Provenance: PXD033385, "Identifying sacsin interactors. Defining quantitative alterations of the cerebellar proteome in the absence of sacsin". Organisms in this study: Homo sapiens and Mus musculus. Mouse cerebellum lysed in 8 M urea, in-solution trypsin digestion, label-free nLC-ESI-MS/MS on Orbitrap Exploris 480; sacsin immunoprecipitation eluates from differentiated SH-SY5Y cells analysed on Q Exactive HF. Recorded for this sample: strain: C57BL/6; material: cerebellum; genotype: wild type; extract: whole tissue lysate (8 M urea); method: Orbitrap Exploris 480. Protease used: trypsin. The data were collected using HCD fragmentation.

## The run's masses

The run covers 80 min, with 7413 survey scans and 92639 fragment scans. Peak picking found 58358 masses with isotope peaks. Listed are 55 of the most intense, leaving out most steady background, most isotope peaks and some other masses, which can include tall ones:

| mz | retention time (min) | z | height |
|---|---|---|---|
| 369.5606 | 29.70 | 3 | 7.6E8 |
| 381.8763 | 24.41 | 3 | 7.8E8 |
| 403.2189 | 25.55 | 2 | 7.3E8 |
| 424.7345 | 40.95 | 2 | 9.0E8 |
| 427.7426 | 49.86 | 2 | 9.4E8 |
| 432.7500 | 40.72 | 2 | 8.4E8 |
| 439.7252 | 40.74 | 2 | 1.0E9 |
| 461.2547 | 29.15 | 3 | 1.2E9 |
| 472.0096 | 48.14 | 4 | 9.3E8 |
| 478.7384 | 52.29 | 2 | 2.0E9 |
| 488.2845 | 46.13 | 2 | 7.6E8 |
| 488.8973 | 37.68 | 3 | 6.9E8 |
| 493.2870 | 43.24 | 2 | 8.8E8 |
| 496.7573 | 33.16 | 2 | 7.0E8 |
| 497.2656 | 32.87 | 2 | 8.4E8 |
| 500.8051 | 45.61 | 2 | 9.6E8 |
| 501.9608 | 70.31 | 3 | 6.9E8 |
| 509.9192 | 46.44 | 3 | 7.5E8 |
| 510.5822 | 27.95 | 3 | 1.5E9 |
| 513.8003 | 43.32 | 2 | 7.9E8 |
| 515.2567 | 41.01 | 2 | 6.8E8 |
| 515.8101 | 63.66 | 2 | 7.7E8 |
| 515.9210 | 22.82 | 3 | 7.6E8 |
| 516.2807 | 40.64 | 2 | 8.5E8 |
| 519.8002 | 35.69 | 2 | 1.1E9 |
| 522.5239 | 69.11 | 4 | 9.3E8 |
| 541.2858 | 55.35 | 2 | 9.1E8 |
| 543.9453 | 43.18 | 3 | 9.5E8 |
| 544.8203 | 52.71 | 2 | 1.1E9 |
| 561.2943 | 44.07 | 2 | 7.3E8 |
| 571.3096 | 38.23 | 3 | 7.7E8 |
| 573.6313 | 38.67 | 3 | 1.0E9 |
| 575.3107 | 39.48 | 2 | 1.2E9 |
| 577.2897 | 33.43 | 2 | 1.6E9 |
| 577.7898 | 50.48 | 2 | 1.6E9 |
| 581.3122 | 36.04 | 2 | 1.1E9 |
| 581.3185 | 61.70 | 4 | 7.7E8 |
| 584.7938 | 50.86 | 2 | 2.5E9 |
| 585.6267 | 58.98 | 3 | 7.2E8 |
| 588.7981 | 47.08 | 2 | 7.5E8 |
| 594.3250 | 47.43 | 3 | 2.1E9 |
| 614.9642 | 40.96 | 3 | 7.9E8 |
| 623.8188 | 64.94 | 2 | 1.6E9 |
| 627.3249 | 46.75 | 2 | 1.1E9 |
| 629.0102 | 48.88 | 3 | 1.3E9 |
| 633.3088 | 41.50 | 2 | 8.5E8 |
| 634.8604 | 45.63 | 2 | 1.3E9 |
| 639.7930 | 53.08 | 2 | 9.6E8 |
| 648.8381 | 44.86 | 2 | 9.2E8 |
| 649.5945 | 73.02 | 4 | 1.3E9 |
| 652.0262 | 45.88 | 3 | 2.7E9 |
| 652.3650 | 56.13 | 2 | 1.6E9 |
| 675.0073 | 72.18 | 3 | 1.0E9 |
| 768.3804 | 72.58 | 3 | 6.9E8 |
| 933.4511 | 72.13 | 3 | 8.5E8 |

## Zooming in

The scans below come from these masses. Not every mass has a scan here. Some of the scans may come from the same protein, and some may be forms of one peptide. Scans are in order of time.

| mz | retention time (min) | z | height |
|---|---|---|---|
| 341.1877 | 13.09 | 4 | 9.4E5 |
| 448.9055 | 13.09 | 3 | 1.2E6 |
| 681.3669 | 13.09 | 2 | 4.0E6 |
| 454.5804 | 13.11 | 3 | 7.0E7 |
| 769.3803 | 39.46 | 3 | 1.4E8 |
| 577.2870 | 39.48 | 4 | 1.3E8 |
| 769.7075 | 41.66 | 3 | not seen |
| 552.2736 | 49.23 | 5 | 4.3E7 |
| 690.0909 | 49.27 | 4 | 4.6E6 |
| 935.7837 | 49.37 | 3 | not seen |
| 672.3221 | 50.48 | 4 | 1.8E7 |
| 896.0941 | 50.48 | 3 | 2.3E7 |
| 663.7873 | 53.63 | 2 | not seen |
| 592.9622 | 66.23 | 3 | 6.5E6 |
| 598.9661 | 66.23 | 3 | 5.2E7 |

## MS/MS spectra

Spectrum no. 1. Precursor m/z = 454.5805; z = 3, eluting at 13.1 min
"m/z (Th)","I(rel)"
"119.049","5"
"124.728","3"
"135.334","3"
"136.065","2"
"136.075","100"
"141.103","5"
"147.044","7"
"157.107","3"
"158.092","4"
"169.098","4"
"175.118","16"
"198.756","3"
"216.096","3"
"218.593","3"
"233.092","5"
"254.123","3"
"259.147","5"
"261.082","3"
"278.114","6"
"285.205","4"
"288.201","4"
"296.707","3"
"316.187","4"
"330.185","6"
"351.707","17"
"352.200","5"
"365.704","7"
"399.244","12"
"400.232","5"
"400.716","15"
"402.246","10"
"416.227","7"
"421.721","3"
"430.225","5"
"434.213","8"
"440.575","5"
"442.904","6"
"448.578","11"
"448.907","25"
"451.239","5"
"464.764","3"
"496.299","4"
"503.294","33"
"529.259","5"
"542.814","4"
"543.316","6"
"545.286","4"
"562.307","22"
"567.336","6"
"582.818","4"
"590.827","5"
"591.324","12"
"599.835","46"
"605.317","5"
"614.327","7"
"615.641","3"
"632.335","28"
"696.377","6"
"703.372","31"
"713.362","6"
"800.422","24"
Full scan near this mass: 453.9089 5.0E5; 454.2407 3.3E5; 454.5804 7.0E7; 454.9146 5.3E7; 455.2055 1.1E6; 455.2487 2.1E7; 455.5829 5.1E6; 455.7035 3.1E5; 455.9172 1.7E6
Annotated peaks:
- Imm-Y, 136.075
- PA-CO internal, 141.103
- y1-H2O, 157.107
- y1-NH3, 158.092
- PA internal, 169.098
- y1, 175.118
- TN internal, 216.096
- b2, 278.114
- RK internal, 285.205
- y2, 288.201
- b5++, 330.185
- b6++, 365.704
- NRK internal, 399.244
- y7++, 400.716
- y3, 402.246
- b7++, 430.225
- b3, 434.213
- p-H2O+++, 448.578
- p-NH3+++, 448.907
- y8++, 464.764
- NRKP internal, 496.299
- y4, 503.294
- b9-NH3++, 529.259
- y9++, 542.814
- b4-NH3, 545.286
- b4, 562.307
- y10-H2O++, 590.827
- y10-NH3++, 591.324
- y10++, 599.835
- y5-H2O, 614.327
- y5, 632.335
- y6, 703.372
- y7, 800.422
Assignment: YNRKPAETNLR (99%)
Source protein: Glutamine synthetase (Glul, P15105)

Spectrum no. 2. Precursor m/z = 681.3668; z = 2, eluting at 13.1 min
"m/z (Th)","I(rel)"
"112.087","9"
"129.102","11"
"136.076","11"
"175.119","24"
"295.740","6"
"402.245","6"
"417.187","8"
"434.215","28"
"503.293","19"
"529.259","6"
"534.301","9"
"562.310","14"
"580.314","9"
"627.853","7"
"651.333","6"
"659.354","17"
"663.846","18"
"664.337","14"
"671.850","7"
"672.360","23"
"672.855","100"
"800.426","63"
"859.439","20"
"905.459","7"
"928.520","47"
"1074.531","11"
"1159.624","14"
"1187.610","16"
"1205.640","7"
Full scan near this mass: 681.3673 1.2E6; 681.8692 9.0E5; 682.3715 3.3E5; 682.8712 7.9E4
Same neutral mass as scan 1, at another charge and at about the same time. Recurring here: that scan's b3, b4, y1, y3, y4 and y7.
Annotated peaks:
- Imm-R-NH3, 112.087
- Imm-Y, 136.076
- y1, 175.119
- y3, 402.245
- b3-NH3, 417.187
- b3, 434.215
- y4, 503.293
- b9-NH3++, 529.259
- y9-NH3++, 534.301
- b4, 562.310
- b5, 659.354
- p-H2O++, 672.360
- p-NH3++, 672.855
- y7, 800.426
- b7, 859.439
- y8, 928.520
- b9, 1074.531
- a10, 1159.624
- b10, 1187.610
Assignment: YNRKPAETNLR (99%)
Source protein: Glutamine synthetase (Glul, P15105)

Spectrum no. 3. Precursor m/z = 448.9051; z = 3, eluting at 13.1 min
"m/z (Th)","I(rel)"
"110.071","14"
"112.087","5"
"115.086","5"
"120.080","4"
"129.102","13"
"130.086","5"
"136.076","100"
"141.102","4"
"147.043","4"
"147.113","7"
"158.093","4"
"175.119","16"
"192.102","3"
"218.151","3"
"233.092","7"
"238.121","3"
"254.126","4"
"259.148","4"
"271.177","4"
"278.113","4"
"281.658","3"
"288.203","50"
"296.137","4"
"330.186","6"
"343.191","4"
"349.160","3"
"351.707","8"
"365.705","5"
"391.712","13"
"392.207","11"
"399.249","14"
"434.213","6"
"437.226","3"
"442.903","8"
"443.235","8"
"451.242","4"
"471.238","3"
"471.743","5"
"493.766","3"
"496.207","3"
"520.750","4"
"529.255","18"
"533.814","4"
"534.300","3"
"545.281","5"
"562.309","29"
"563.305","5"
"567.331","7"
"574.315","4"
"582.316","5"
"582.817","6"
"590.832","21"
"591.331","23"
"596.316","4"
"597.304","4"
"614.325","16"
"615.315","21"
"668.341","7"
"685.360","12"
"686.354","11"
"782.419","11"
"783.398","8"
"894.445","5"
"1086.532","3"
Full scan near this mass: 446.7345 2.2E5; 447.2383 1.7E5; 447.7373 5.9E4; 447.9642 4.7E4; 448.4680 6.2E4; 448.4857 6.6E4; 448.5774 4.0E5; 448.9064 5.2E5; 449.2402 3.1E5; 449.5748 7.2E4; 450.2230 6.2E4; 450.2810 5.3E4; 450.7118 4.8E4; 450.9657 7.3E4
Compared with scan 2, this peptide measures about 17.03 Da lighter. Shared peaks include that scan's b3, b4 and y1. Shifted by that mass: that scan's y7 to 783.398.
Annotated peaks:
- Imm-R-NH3, 112.087
- Imm-Y, 136.076
- y1-NH3, 158.093
- y1, 175.119
- y2-NH3, 271.177
- b2, 278.113
- b4++, 281.658
- y2, 288.203
- b5++, 330.186
- b6++, 365.705
- y7++, 392.207
- NRK internal, 399.249
- b3, 434.213
- p-H2O+++, 442.903
- p-NH3+++, 443.235
- b8-H2O++, 471.743
- PAETN[Ammonia-loss] internal, 496.207
- b9-NH3++, 520.750
- b9++, 529.255
- y9++, 534.300
- b4-NH3, 545.281
- b4, 562.309
- y10-H2O++, 582.316
- y10-NH3++, 582.817
- y10++, 591.331
- y5-H2O, 597.304
- y5, 615.315
- y6-H2O, 668.341
- y6, 686.354
- y7, 783.398
Assignment: YNRKPAETN[Ammonia-loss]LR (70%)
Source protein: Glutamine synthetase (Glul, P15105), if the peptide is right

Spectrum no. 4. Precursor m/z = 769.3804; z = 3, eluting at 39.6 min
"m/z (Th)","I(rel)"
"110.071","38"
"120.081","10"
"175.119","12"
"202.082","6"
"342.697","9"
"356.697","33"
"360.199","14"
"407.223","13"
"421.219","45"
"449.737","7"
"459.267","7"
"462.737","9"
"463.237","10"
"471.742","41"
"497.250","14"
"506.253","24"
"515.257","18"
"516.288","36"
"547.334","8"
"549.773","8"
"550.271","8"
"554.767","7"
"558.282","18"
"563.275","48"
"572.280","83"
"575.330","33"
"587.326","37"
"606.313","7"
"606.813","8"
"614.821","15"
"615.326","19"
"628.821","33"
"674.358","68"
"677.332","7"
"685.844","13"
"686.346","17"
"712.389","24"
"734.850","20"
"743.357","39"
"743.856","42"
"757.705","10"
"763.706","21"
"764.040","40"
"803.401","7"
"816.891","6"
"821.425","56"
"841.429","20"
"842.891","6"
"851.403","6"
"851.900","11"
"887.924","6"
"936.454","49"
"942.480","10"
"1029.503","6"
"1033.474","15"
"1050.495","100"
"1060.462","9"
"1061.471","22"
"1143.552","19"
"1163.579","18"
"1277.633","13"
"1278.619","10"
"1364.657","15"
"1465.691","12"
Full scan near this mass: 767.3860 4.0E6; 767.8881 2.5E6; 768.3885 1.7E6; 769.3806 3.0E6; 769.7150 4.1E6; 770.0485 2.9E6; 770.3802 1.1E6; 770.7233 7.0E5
Annotated peaks:
- Imm-H, 110.071
- Imm-F, 120.081
- y1, 175.119
- SN internal, 202.082
- b6++, 356.697
- y3, 360.199
- b7++, 421.219
- y4, 459.267
- b8-H2O++, 462.737
- b8-H2O++ isotope, 463.237
- b8++, 471.742
- b9-H2O++, 506.253
- b9++, 515.257
- y5, 516.288
- a5, 547.334
- b10-H2O++, 563.275
- b10++, 572.280
- b5, 575.330
- y6, 587.326
- b11++, 628.821
- y7, 674.358
- b12-NH3++, 677.332
- b12++, 685.844
- b12++ isotope, 686.346
- b6, 712.389
- b13-NH3++, 734.850
- b13++, 743.357
- b13++ isotope, 743.856
- p-NH3+++, 763.706
- p-NH3+++ isotope, 764.040
- b14++, 816.891
- y8, 821.425
- b7, 841.429
- b15-H2O++, 851.403
- b15-NH3++, 851.900
- y9, 936.454
- b8, 942.480
- b9, 1029.503
- y10-NH3, 1033.474
- y10, 1050.495
- b10, 1143.552
- y11, 1163.579
- y12, 1277.633
- y13, 1364.657
- y14, 1465.691
Assignment: RLTGFHETSNINDFSAGVANR (99%)
Source protein: Glutamine synthetase (Glul, P15105)

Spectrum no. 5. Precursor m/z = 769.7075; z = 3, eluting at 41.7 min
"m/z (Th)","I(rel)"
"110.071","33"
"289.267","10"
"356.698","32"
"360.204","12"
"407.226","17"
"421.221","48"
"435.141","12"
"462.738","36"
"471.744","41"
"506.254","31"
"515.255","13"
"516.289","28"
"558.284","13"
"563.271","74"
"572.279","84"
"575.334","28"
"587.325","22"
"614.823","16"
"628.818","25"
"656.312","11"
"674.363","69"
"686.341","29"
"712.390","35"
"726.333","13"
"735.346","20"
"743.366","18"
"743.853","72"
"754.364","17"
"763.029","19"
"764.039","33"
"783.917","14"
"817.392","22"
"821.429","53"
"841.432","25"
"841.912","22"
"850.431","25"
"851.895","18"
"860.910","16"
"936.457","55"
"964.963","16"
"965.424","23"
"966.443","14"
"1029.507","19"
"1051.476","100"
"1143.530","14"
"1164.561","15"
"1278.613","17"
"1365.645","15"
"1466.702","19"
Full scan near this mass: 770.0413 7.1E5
Compared with scan 4, the neutral mass is about 0.98 Da heavier. Shared peaks include scan 4's b10++, b11++, y3, y5, y6, y7, y8 and y9. Shifted by that mass, divided by the ion's charge: that scan's b12++ to 686.341, b13++ to 743.853, b14++ to 817.392, y10 to 1051.476, y11 to 1164.561.
Annotated peaks:
- Imm-H, 110.071
- b6++, 356.698
- y3, 360.204
- b7++, 421.221
- b8-H2O++, 462.738
- b8++, 471.744
- b9-H2O++, 506.254
- b9++, 515.255
- y5, 516.289
- b10-H2O++, 563.271
- b10++, 572.279
- b5, 575.334
- y6, 587.325
- b11++, 628.818
- y7, 674.363
- b12++, 686.341
- b6, 712.390
- b13-NH3++, 735.346
- b13++, 743.853
- p-NH3+++, 764.039
- b14++, 817.392
- y8, 821.429
- b7, 841.432
- b15-H2O++, 851.895
- b15++, 860.910
- y9, 936.457
- b9, 1029.507
- y10, 1051.476
- y11, 1164.561
- y12, 1278.613
- y13, 1365.645
- y14, 1466.702
Assignment: RLTGFHETSNIN[Deamidated]DFSAGVANR (99%)
Source protein: Glutamine synthetase (Glul, P15105)

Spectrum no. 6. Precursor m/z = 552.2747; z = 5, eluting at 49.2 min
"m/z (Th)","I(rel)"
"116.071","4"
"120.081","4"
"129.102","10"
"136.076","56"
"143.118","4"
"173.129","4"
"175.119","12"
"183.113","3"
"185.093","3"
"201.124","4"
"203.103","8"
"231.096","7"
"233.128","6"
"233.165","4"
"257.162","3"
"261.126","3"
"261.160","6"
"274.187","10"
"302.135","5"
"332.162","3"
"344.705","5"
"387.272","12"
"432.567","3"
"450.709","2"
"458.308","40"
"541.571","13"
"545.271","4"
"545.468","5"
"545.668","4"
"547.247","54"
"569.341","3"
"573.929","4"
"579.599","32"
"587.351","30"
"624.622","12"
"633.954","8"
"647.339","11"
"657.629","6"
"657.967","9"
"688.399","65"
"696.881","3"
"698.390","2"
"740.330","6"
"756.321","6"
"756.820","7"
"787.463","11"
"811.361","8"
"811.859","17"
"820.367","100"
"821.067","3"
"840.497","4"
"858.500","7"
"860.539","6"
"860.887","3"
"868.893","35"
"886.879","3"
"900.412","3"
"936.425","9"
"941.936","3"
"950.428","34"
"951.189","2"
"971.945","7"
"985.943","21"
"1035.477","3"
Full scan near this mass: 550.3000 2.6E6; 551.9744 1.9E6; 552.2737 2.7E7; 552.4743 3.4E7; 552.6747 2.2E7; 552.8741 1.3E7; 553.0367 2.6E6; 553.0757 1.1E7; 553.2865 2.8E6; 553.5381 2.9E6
Annotated peaks:
- Imm-F, 120.081
- Imm-Y, 136.076
- VT-CO internal, 173.129
- y1, 175.119
- VT-H2O internal, 183.113
- PS internal, 185.093
- VT internal, 201.124
- TE-CO internal, 203.103
- TE internal, 231.096
- PY-CO internal, 233.128
- y2-NH3, 257.162
- PY internal, 261.126
- y2, 274.187
- TEA internal, 302.135
- b3-NH3, 332.162
- y6++, 344.705
- y3, 387.272
- y4, 458.308
- b14+++, 547.247
- y5-H2O, 569.341
- b15+++, 579.599
- y5, 587.351
- b16+++, 633.954
- b17+++, 657.629
- b17+++ isotope, 657.967
- y6, 688.399
- b6, 740.330
- y7, 787.463
- b14-H2O++, 811.361
- b14-NH3++, 811.859
- b14++, 820.367
- y8-H2O, 840.497
- y8, 858.500
- b15++, 868.893
- b16++, 950.428
- b17++, 985.943
- b18++, 1035.477
Assignment: KGYFEDRRPSANCDPYAVTEAIVR (90%)
Source protein: Glutamine synthetase (Glul, P15105)

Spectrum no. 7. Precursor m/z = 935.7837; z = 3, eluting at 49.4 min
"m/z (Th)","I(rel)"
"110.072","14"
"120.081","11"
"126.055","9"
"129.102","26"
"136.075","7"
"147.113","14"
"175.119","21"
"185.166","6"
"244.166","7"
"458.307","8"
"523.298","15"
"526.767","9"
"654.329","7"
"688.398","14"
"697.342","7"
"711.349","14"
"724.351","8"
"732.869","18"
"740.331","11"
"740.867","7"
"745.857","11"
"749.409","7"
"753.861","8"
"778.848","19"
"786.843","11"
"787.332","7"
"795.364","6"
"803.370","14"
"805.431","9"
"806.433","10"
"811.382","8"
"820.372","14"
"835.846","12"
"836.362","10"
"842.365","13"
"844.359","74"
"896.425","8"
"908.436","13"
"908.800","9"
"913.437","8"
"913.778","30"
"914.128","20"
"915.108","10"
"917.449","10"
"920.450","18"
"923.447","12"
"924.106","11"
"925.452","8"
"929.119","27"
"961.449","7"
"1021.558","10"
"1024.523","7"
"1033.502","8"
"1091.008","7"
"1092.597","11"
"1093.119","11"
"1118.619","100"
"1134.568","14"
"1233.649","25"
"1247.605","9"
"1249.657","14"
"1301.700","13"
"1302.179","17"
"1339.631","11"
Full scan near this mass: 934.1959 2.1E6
Compared with scan 6, the neutral mass is about 47.99 Da heavier. The peaks in common include scan 6's b6, y1, y4 and y6. Moved by the same mass, divided by the ion's charge: that scan's b14++ to 844.359.
Annotated peaks:
- Imm-F, 120.081
- Imm-Y, 136.075
- y1, 175.119
- y4, 458.307
- b8++, 526.767
- b11++, 654.329
- y6, 688.398
- b12++, 711.349
- b6, 740.331
- b13++, 786.843
- y15-NH3++, 820.372
- b14-NH3++, 835.846
- b14++, 844.359
- b7, 896.425
- y9, 1021.558
- y18++, 1033.502
- y19++, 1091.008
- y10, 1118.619
- y11, 1233.649
Assignment: KGYFEDRRPSANC[Trioxidation]DPYAVTEAIVR (90%)
Source protein: Glutamine synthetase (Glul, P15105)

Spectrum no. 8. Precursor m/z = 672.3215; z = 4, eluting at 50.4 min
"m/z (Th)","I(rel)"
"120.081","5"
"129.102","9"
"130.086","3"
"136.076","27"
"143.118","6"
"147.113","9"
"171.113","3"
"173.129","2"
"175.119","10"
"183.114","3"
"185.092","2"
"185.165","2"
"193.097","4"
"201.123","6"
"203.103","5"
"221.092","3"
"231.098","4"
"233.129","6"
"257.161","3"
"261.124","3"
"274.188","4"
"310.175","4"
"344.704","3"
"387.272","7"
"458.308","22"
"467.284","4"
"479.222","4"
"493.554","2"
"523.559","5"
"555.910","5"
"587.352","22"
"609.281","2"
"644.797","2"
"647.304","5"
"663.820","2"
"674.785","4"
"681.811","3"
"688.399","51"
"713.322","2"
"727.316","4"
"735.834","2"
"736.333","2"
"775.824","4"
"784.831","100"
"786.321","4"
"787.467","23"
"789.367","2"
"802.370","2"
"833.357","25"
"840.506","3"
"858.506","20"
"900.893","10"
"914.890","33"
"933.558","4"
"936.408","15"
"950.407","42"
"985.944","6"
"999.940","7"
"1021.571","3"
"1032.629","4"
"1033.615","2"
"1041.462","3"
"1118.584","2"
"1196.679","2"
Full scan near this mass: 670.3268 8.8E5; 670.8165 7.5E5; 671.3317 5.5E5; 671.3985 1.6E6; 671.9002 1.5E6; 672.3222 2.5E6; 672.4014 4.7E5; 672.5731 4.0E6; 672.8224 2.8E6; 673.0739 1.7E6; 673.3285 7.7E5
Compared with scan 6, the neutral mass is about 71.08 Da lighter. Shared peaks include scan 6's y2, y3, y4, y5, y6, y6++, y7 and y8. Moved by the same mass, divided by the ion's charge: that scan's b14++ to 784.831 (b13++ here), b14+++ to 523.559 (b13+++ here), b15++ to 833.357 (b14++ here), b15+++ to 555.910 (b14+++ here), b16++ to 914.890 (b15++ here).
Annotated peaks:
- Imm-F, 120.081
- Imm-Y, 136.076
- AV-CO internal, 143.118
- AV internal, 171.113
- VT-CO internal, 173.129
- y1, 175.119
- VT-H2O internal, 183.114
- PS internal, 185.092
- a2, 193.097
- VT internal, 201.123
- TE-CO internal, 203.103
- b2, 221.092
- TE internal, 231.098
- PY-CO internal, 233.129
- y2-NH3, 257.161
- PY internal, 261.124
- y2, 274.188
- y6++, 344.704
- y3, 387.272
- y4, 458.308
- b13+++, 523.559
- b14+++, 555.910
- y5, 587.352
- b11++, 647.304
- y6, 688.399
- b12++, 727.316
- b13-H2O++, 775.824
- b13++, 784.831
- y7, 787.467
- b14++, 833.357
- y8, 858.506
- b15++, 914.890
- b16++, 950.407
- b17++, 999.940
- y9, 1021.571
- b18-H2O++, 1041.462
Assignment: GYFEDRRPSANC[Carbamidomethyl]DPYAVTEAIVR (99%)
Source protein: Glutamine synthetase (Glul, P15105)

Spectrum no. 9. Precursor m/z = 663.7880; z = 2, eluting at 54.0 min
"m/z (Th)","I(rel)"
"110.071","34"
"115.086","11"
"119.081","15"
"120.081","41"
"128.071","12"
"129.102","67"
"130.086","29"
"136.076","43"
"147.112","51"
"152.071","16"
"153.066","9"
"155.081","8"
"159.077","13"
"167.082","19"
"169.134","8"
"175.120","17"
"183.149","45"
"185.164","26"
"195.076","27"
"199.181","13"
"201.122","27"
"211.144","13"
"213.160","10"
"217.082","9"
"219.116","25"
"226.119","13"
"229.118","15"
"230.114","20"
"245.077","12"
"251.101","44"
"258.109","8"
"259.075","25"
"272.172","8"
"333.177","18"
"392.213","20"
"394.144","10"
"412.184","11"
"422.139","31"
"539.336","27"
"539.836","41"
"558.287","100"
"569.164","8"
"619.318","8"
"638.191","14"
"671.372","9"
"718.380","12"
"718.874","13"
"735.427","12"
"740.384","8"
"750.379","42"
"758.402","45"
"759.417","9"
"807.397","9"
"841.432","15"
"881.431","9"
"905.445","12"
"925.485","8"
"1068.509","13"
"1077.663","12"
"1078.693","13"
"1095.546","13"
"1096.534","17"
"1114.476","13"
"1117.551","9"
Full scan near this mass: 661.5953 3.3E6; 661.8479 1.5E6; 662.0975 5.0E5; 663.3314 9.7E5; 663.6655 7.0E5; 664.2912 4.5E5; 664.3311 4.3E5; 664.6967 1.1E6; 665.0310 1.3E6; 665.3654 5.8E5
Annotated peaks:
- y1-H2O, 129.102
- y1-NH3, 130.086
- Imm-Y, 136.076
- y1, 147.112
- b2-CH4SO, 195.076
- b2, 259.075
- y3, 333.177
- a3, 394.144
- PQGE internal, 412.184
- b3, 422.139
- y5, 558.287
- b4, 569.164
- b5-H2O, 638.191
- y6, 671.372
- y7-H2O, 740.384
- y7, 758.402
- y8, 905.445
- y9, 1068.509
Assignment: [Gln->pyro-Glu]-QM[Oxidation]YM[Oxidation]SLPQGEK (99%)
Source protein: Glutamine synthetase (Glul, P15105)

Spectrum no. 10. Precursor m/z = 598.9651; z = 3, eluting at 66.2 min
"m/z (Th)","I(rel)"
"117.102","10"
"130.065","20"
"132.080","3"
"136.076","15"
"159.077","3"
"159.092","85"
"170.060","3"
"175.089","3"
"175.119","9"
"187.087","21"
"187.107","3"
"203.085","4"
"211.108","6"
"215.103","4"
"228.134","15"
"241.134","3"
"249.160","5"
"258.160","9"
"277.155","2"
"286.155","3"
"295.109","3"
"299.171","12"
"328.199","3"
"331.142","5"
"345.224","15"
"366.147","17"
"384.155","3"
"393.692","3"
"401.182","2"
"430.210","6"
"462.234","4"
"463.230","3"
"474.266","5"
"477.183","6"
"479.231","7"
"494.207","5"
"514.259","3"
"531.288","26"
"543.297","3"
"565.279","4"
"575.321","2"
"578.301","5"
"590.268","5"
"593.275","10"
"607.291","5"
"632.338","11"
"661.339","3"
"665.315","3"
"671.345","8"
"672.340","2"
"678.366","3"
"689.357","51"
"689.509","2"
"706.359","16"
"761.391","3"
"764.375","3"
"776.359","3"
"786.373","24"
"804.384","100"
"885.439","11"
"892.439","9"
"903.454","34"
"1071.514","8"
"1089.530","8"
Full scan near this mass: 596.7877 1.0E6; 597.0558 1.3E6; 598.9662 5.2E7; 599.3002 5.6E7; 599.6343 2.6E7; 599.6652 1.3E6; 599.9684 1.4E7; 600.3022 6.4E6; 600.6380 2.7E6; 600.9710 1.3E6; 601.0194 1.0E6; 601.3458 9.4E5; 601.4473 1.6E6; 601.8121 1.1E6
Annotated peaks:
- Imm-Y, 136.076
- GT internal, 159.077
- Imm-W, 159.092
- AM-CO internal, 175.089
- y1, 175.119
- VD-CO internal, 187.107
- AM internal, 203.085
- b2-NH3, 211.108
- VD internal, 215.103
- b2, 228.134
- YI-CO internal, 249.160
- WV-CO internal, 258.160
- YI internal, 277.155
- WV internal, 286.155
- MY internal, 295.109
- b3, 299.171
- y3-NH3, 328.199
- QAM internal, 331.142
- y3, 345.224
- AMY internal, 366.147
- y8-H2O++, 393.692
- WVD internal, 401.182
- b4, 430.210
- YIW internal, 463.230
- y4, 474.266
- AMYI internal, 479.231
- QAMY internal, 494.207
- y5-NH3, 514.259
- y5, 531.288
- a5, 565.279
- b5, 593.275
- y6, 632.338
- y7-H2O, 671.345
- a6, 678.366
- y7, 689.357
- b6, 706.359
- y8-H2O, 786.373
- y8, 804.384
- y9-H2O, 885.439
- b7, 892.439
- y9, 903.454
- y10-H2O, 1071.514
- y10, 1089.530
Assignment: VQAMYIWVDGTGEGLR (99%)
Source protein: Glutamine synthetase (Glul, P15105)

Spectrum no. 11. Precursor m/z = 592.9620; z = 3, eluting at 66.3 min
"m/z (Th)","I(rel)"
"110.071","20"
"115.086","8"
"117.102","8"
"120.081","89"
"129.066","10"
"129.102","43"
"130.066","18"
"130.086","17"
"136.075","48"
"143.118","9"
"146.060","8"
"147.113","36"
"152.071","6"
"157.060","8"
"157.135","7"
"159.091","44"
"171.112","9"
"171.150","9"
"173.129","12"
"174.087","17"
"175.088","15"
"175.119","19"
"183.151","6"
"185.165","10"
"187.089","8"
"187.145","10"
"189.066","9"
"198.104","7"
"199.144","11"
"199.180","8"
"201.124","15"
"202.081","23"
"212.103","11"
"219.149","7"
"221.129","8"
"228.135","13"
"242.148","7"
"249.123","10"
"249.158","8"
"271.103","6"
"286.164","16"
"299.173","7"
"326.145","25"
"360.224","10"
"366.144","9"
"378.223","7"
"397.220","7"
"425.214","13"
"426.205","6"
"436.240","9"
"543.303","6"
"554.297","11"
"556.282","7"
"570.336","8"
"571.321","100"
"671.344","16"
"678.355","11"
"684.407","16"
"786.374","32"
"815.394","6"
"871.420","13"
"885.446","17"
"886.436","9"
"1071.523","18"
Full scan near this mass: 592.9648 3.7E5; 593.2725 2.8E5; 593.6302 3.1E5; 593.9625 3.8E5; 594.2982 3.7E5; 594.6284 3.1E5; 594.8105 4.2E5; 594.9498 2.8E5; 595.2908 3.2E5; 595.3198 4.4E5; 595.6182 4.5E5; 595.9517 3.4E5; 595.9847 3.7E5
Annotated peaks:
- Imm-Y, 136.075
- Imm-W, 159.091
- y1, 175.119
- b2, 228.135
- b3, 299.173
- y7, 671.344
- y8, 786.374
- y9, 885.446
- y10, 1071.523
Assignment: VQAMYIWVDGT[Dehydrated]GEGLR (25%); or VQAMYIWVDGTGE[Dehydrated]GLR (10%)
The site of the modification is ambiguous.
Source protein: Glutamine synthetase (Glul, P15105), if the peptide is right

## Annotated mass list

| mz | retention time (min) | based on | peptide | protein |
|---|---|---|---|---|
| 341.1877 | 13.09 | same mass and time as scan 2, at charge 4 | YNRKPAETNLR | Glul |
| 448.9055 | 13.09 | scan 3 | YNRKPAETN[Ammonia-loss]LR (uncertain) | Glul, if the peptide is right |
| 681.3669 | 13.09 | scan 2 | YNRKPAETNLR | Glul |
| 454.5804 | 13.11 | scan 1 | YNRKPAETNLR | Glul |
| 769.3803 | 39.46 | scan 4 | RLTGFHETSNINDFSAGVANR | Glul |
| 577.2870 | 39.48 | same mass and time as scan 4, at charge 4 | RLTGFHETSNINDFSAGVANR | Glul |
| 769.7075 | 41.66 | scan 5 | RLTGFHETSNIN[Deamidated]DFSAGVANR | Glul |
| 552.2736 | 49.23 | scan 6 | KGYFEDRRPSANCDPYAVTEAIVR | Glul |
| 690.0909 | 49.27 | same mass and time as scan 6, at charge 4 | KGYFEDRRPSANCDPYAVTEAIVR | Glul |
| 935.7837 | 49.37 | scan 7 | KGYFEDRRPSANC[Trioxidation]DPYAVTEAIVR | Glul |
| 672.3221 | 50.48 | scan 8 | GYFEDRRPSANC[Carbamidomethyl]DPYAVTEAIVR | Glul |
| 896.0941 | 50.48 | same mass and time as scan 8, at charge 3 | GYFEDRRPSANC[Carbamidomethyl]DPYAVTEAIVR | Glul |
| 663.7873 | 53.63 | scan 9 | [Gln->pyro-Glu]-QM[Oxidation]YM[Oxidation]SLPQGEK | Glul |
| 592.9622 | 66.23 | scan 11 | VQAMYIWVDGT[Dehydrated]GEGLR (only a guess) | Glul, if the peptide is right |
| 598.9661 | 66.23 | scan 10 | VQAMYIWVDGTGEGLR | Glul |

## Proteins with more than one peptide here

- Scans 1, 2, 4, 5, 6, 7, 8, 9 and 10: 6 peptides of Glutamine synthetase (Glul, P15105). These scans cover residues 15-41, 104-114, 299-319 and 334-357 of its 373 residues. Scans 3 and 11 may belong here too.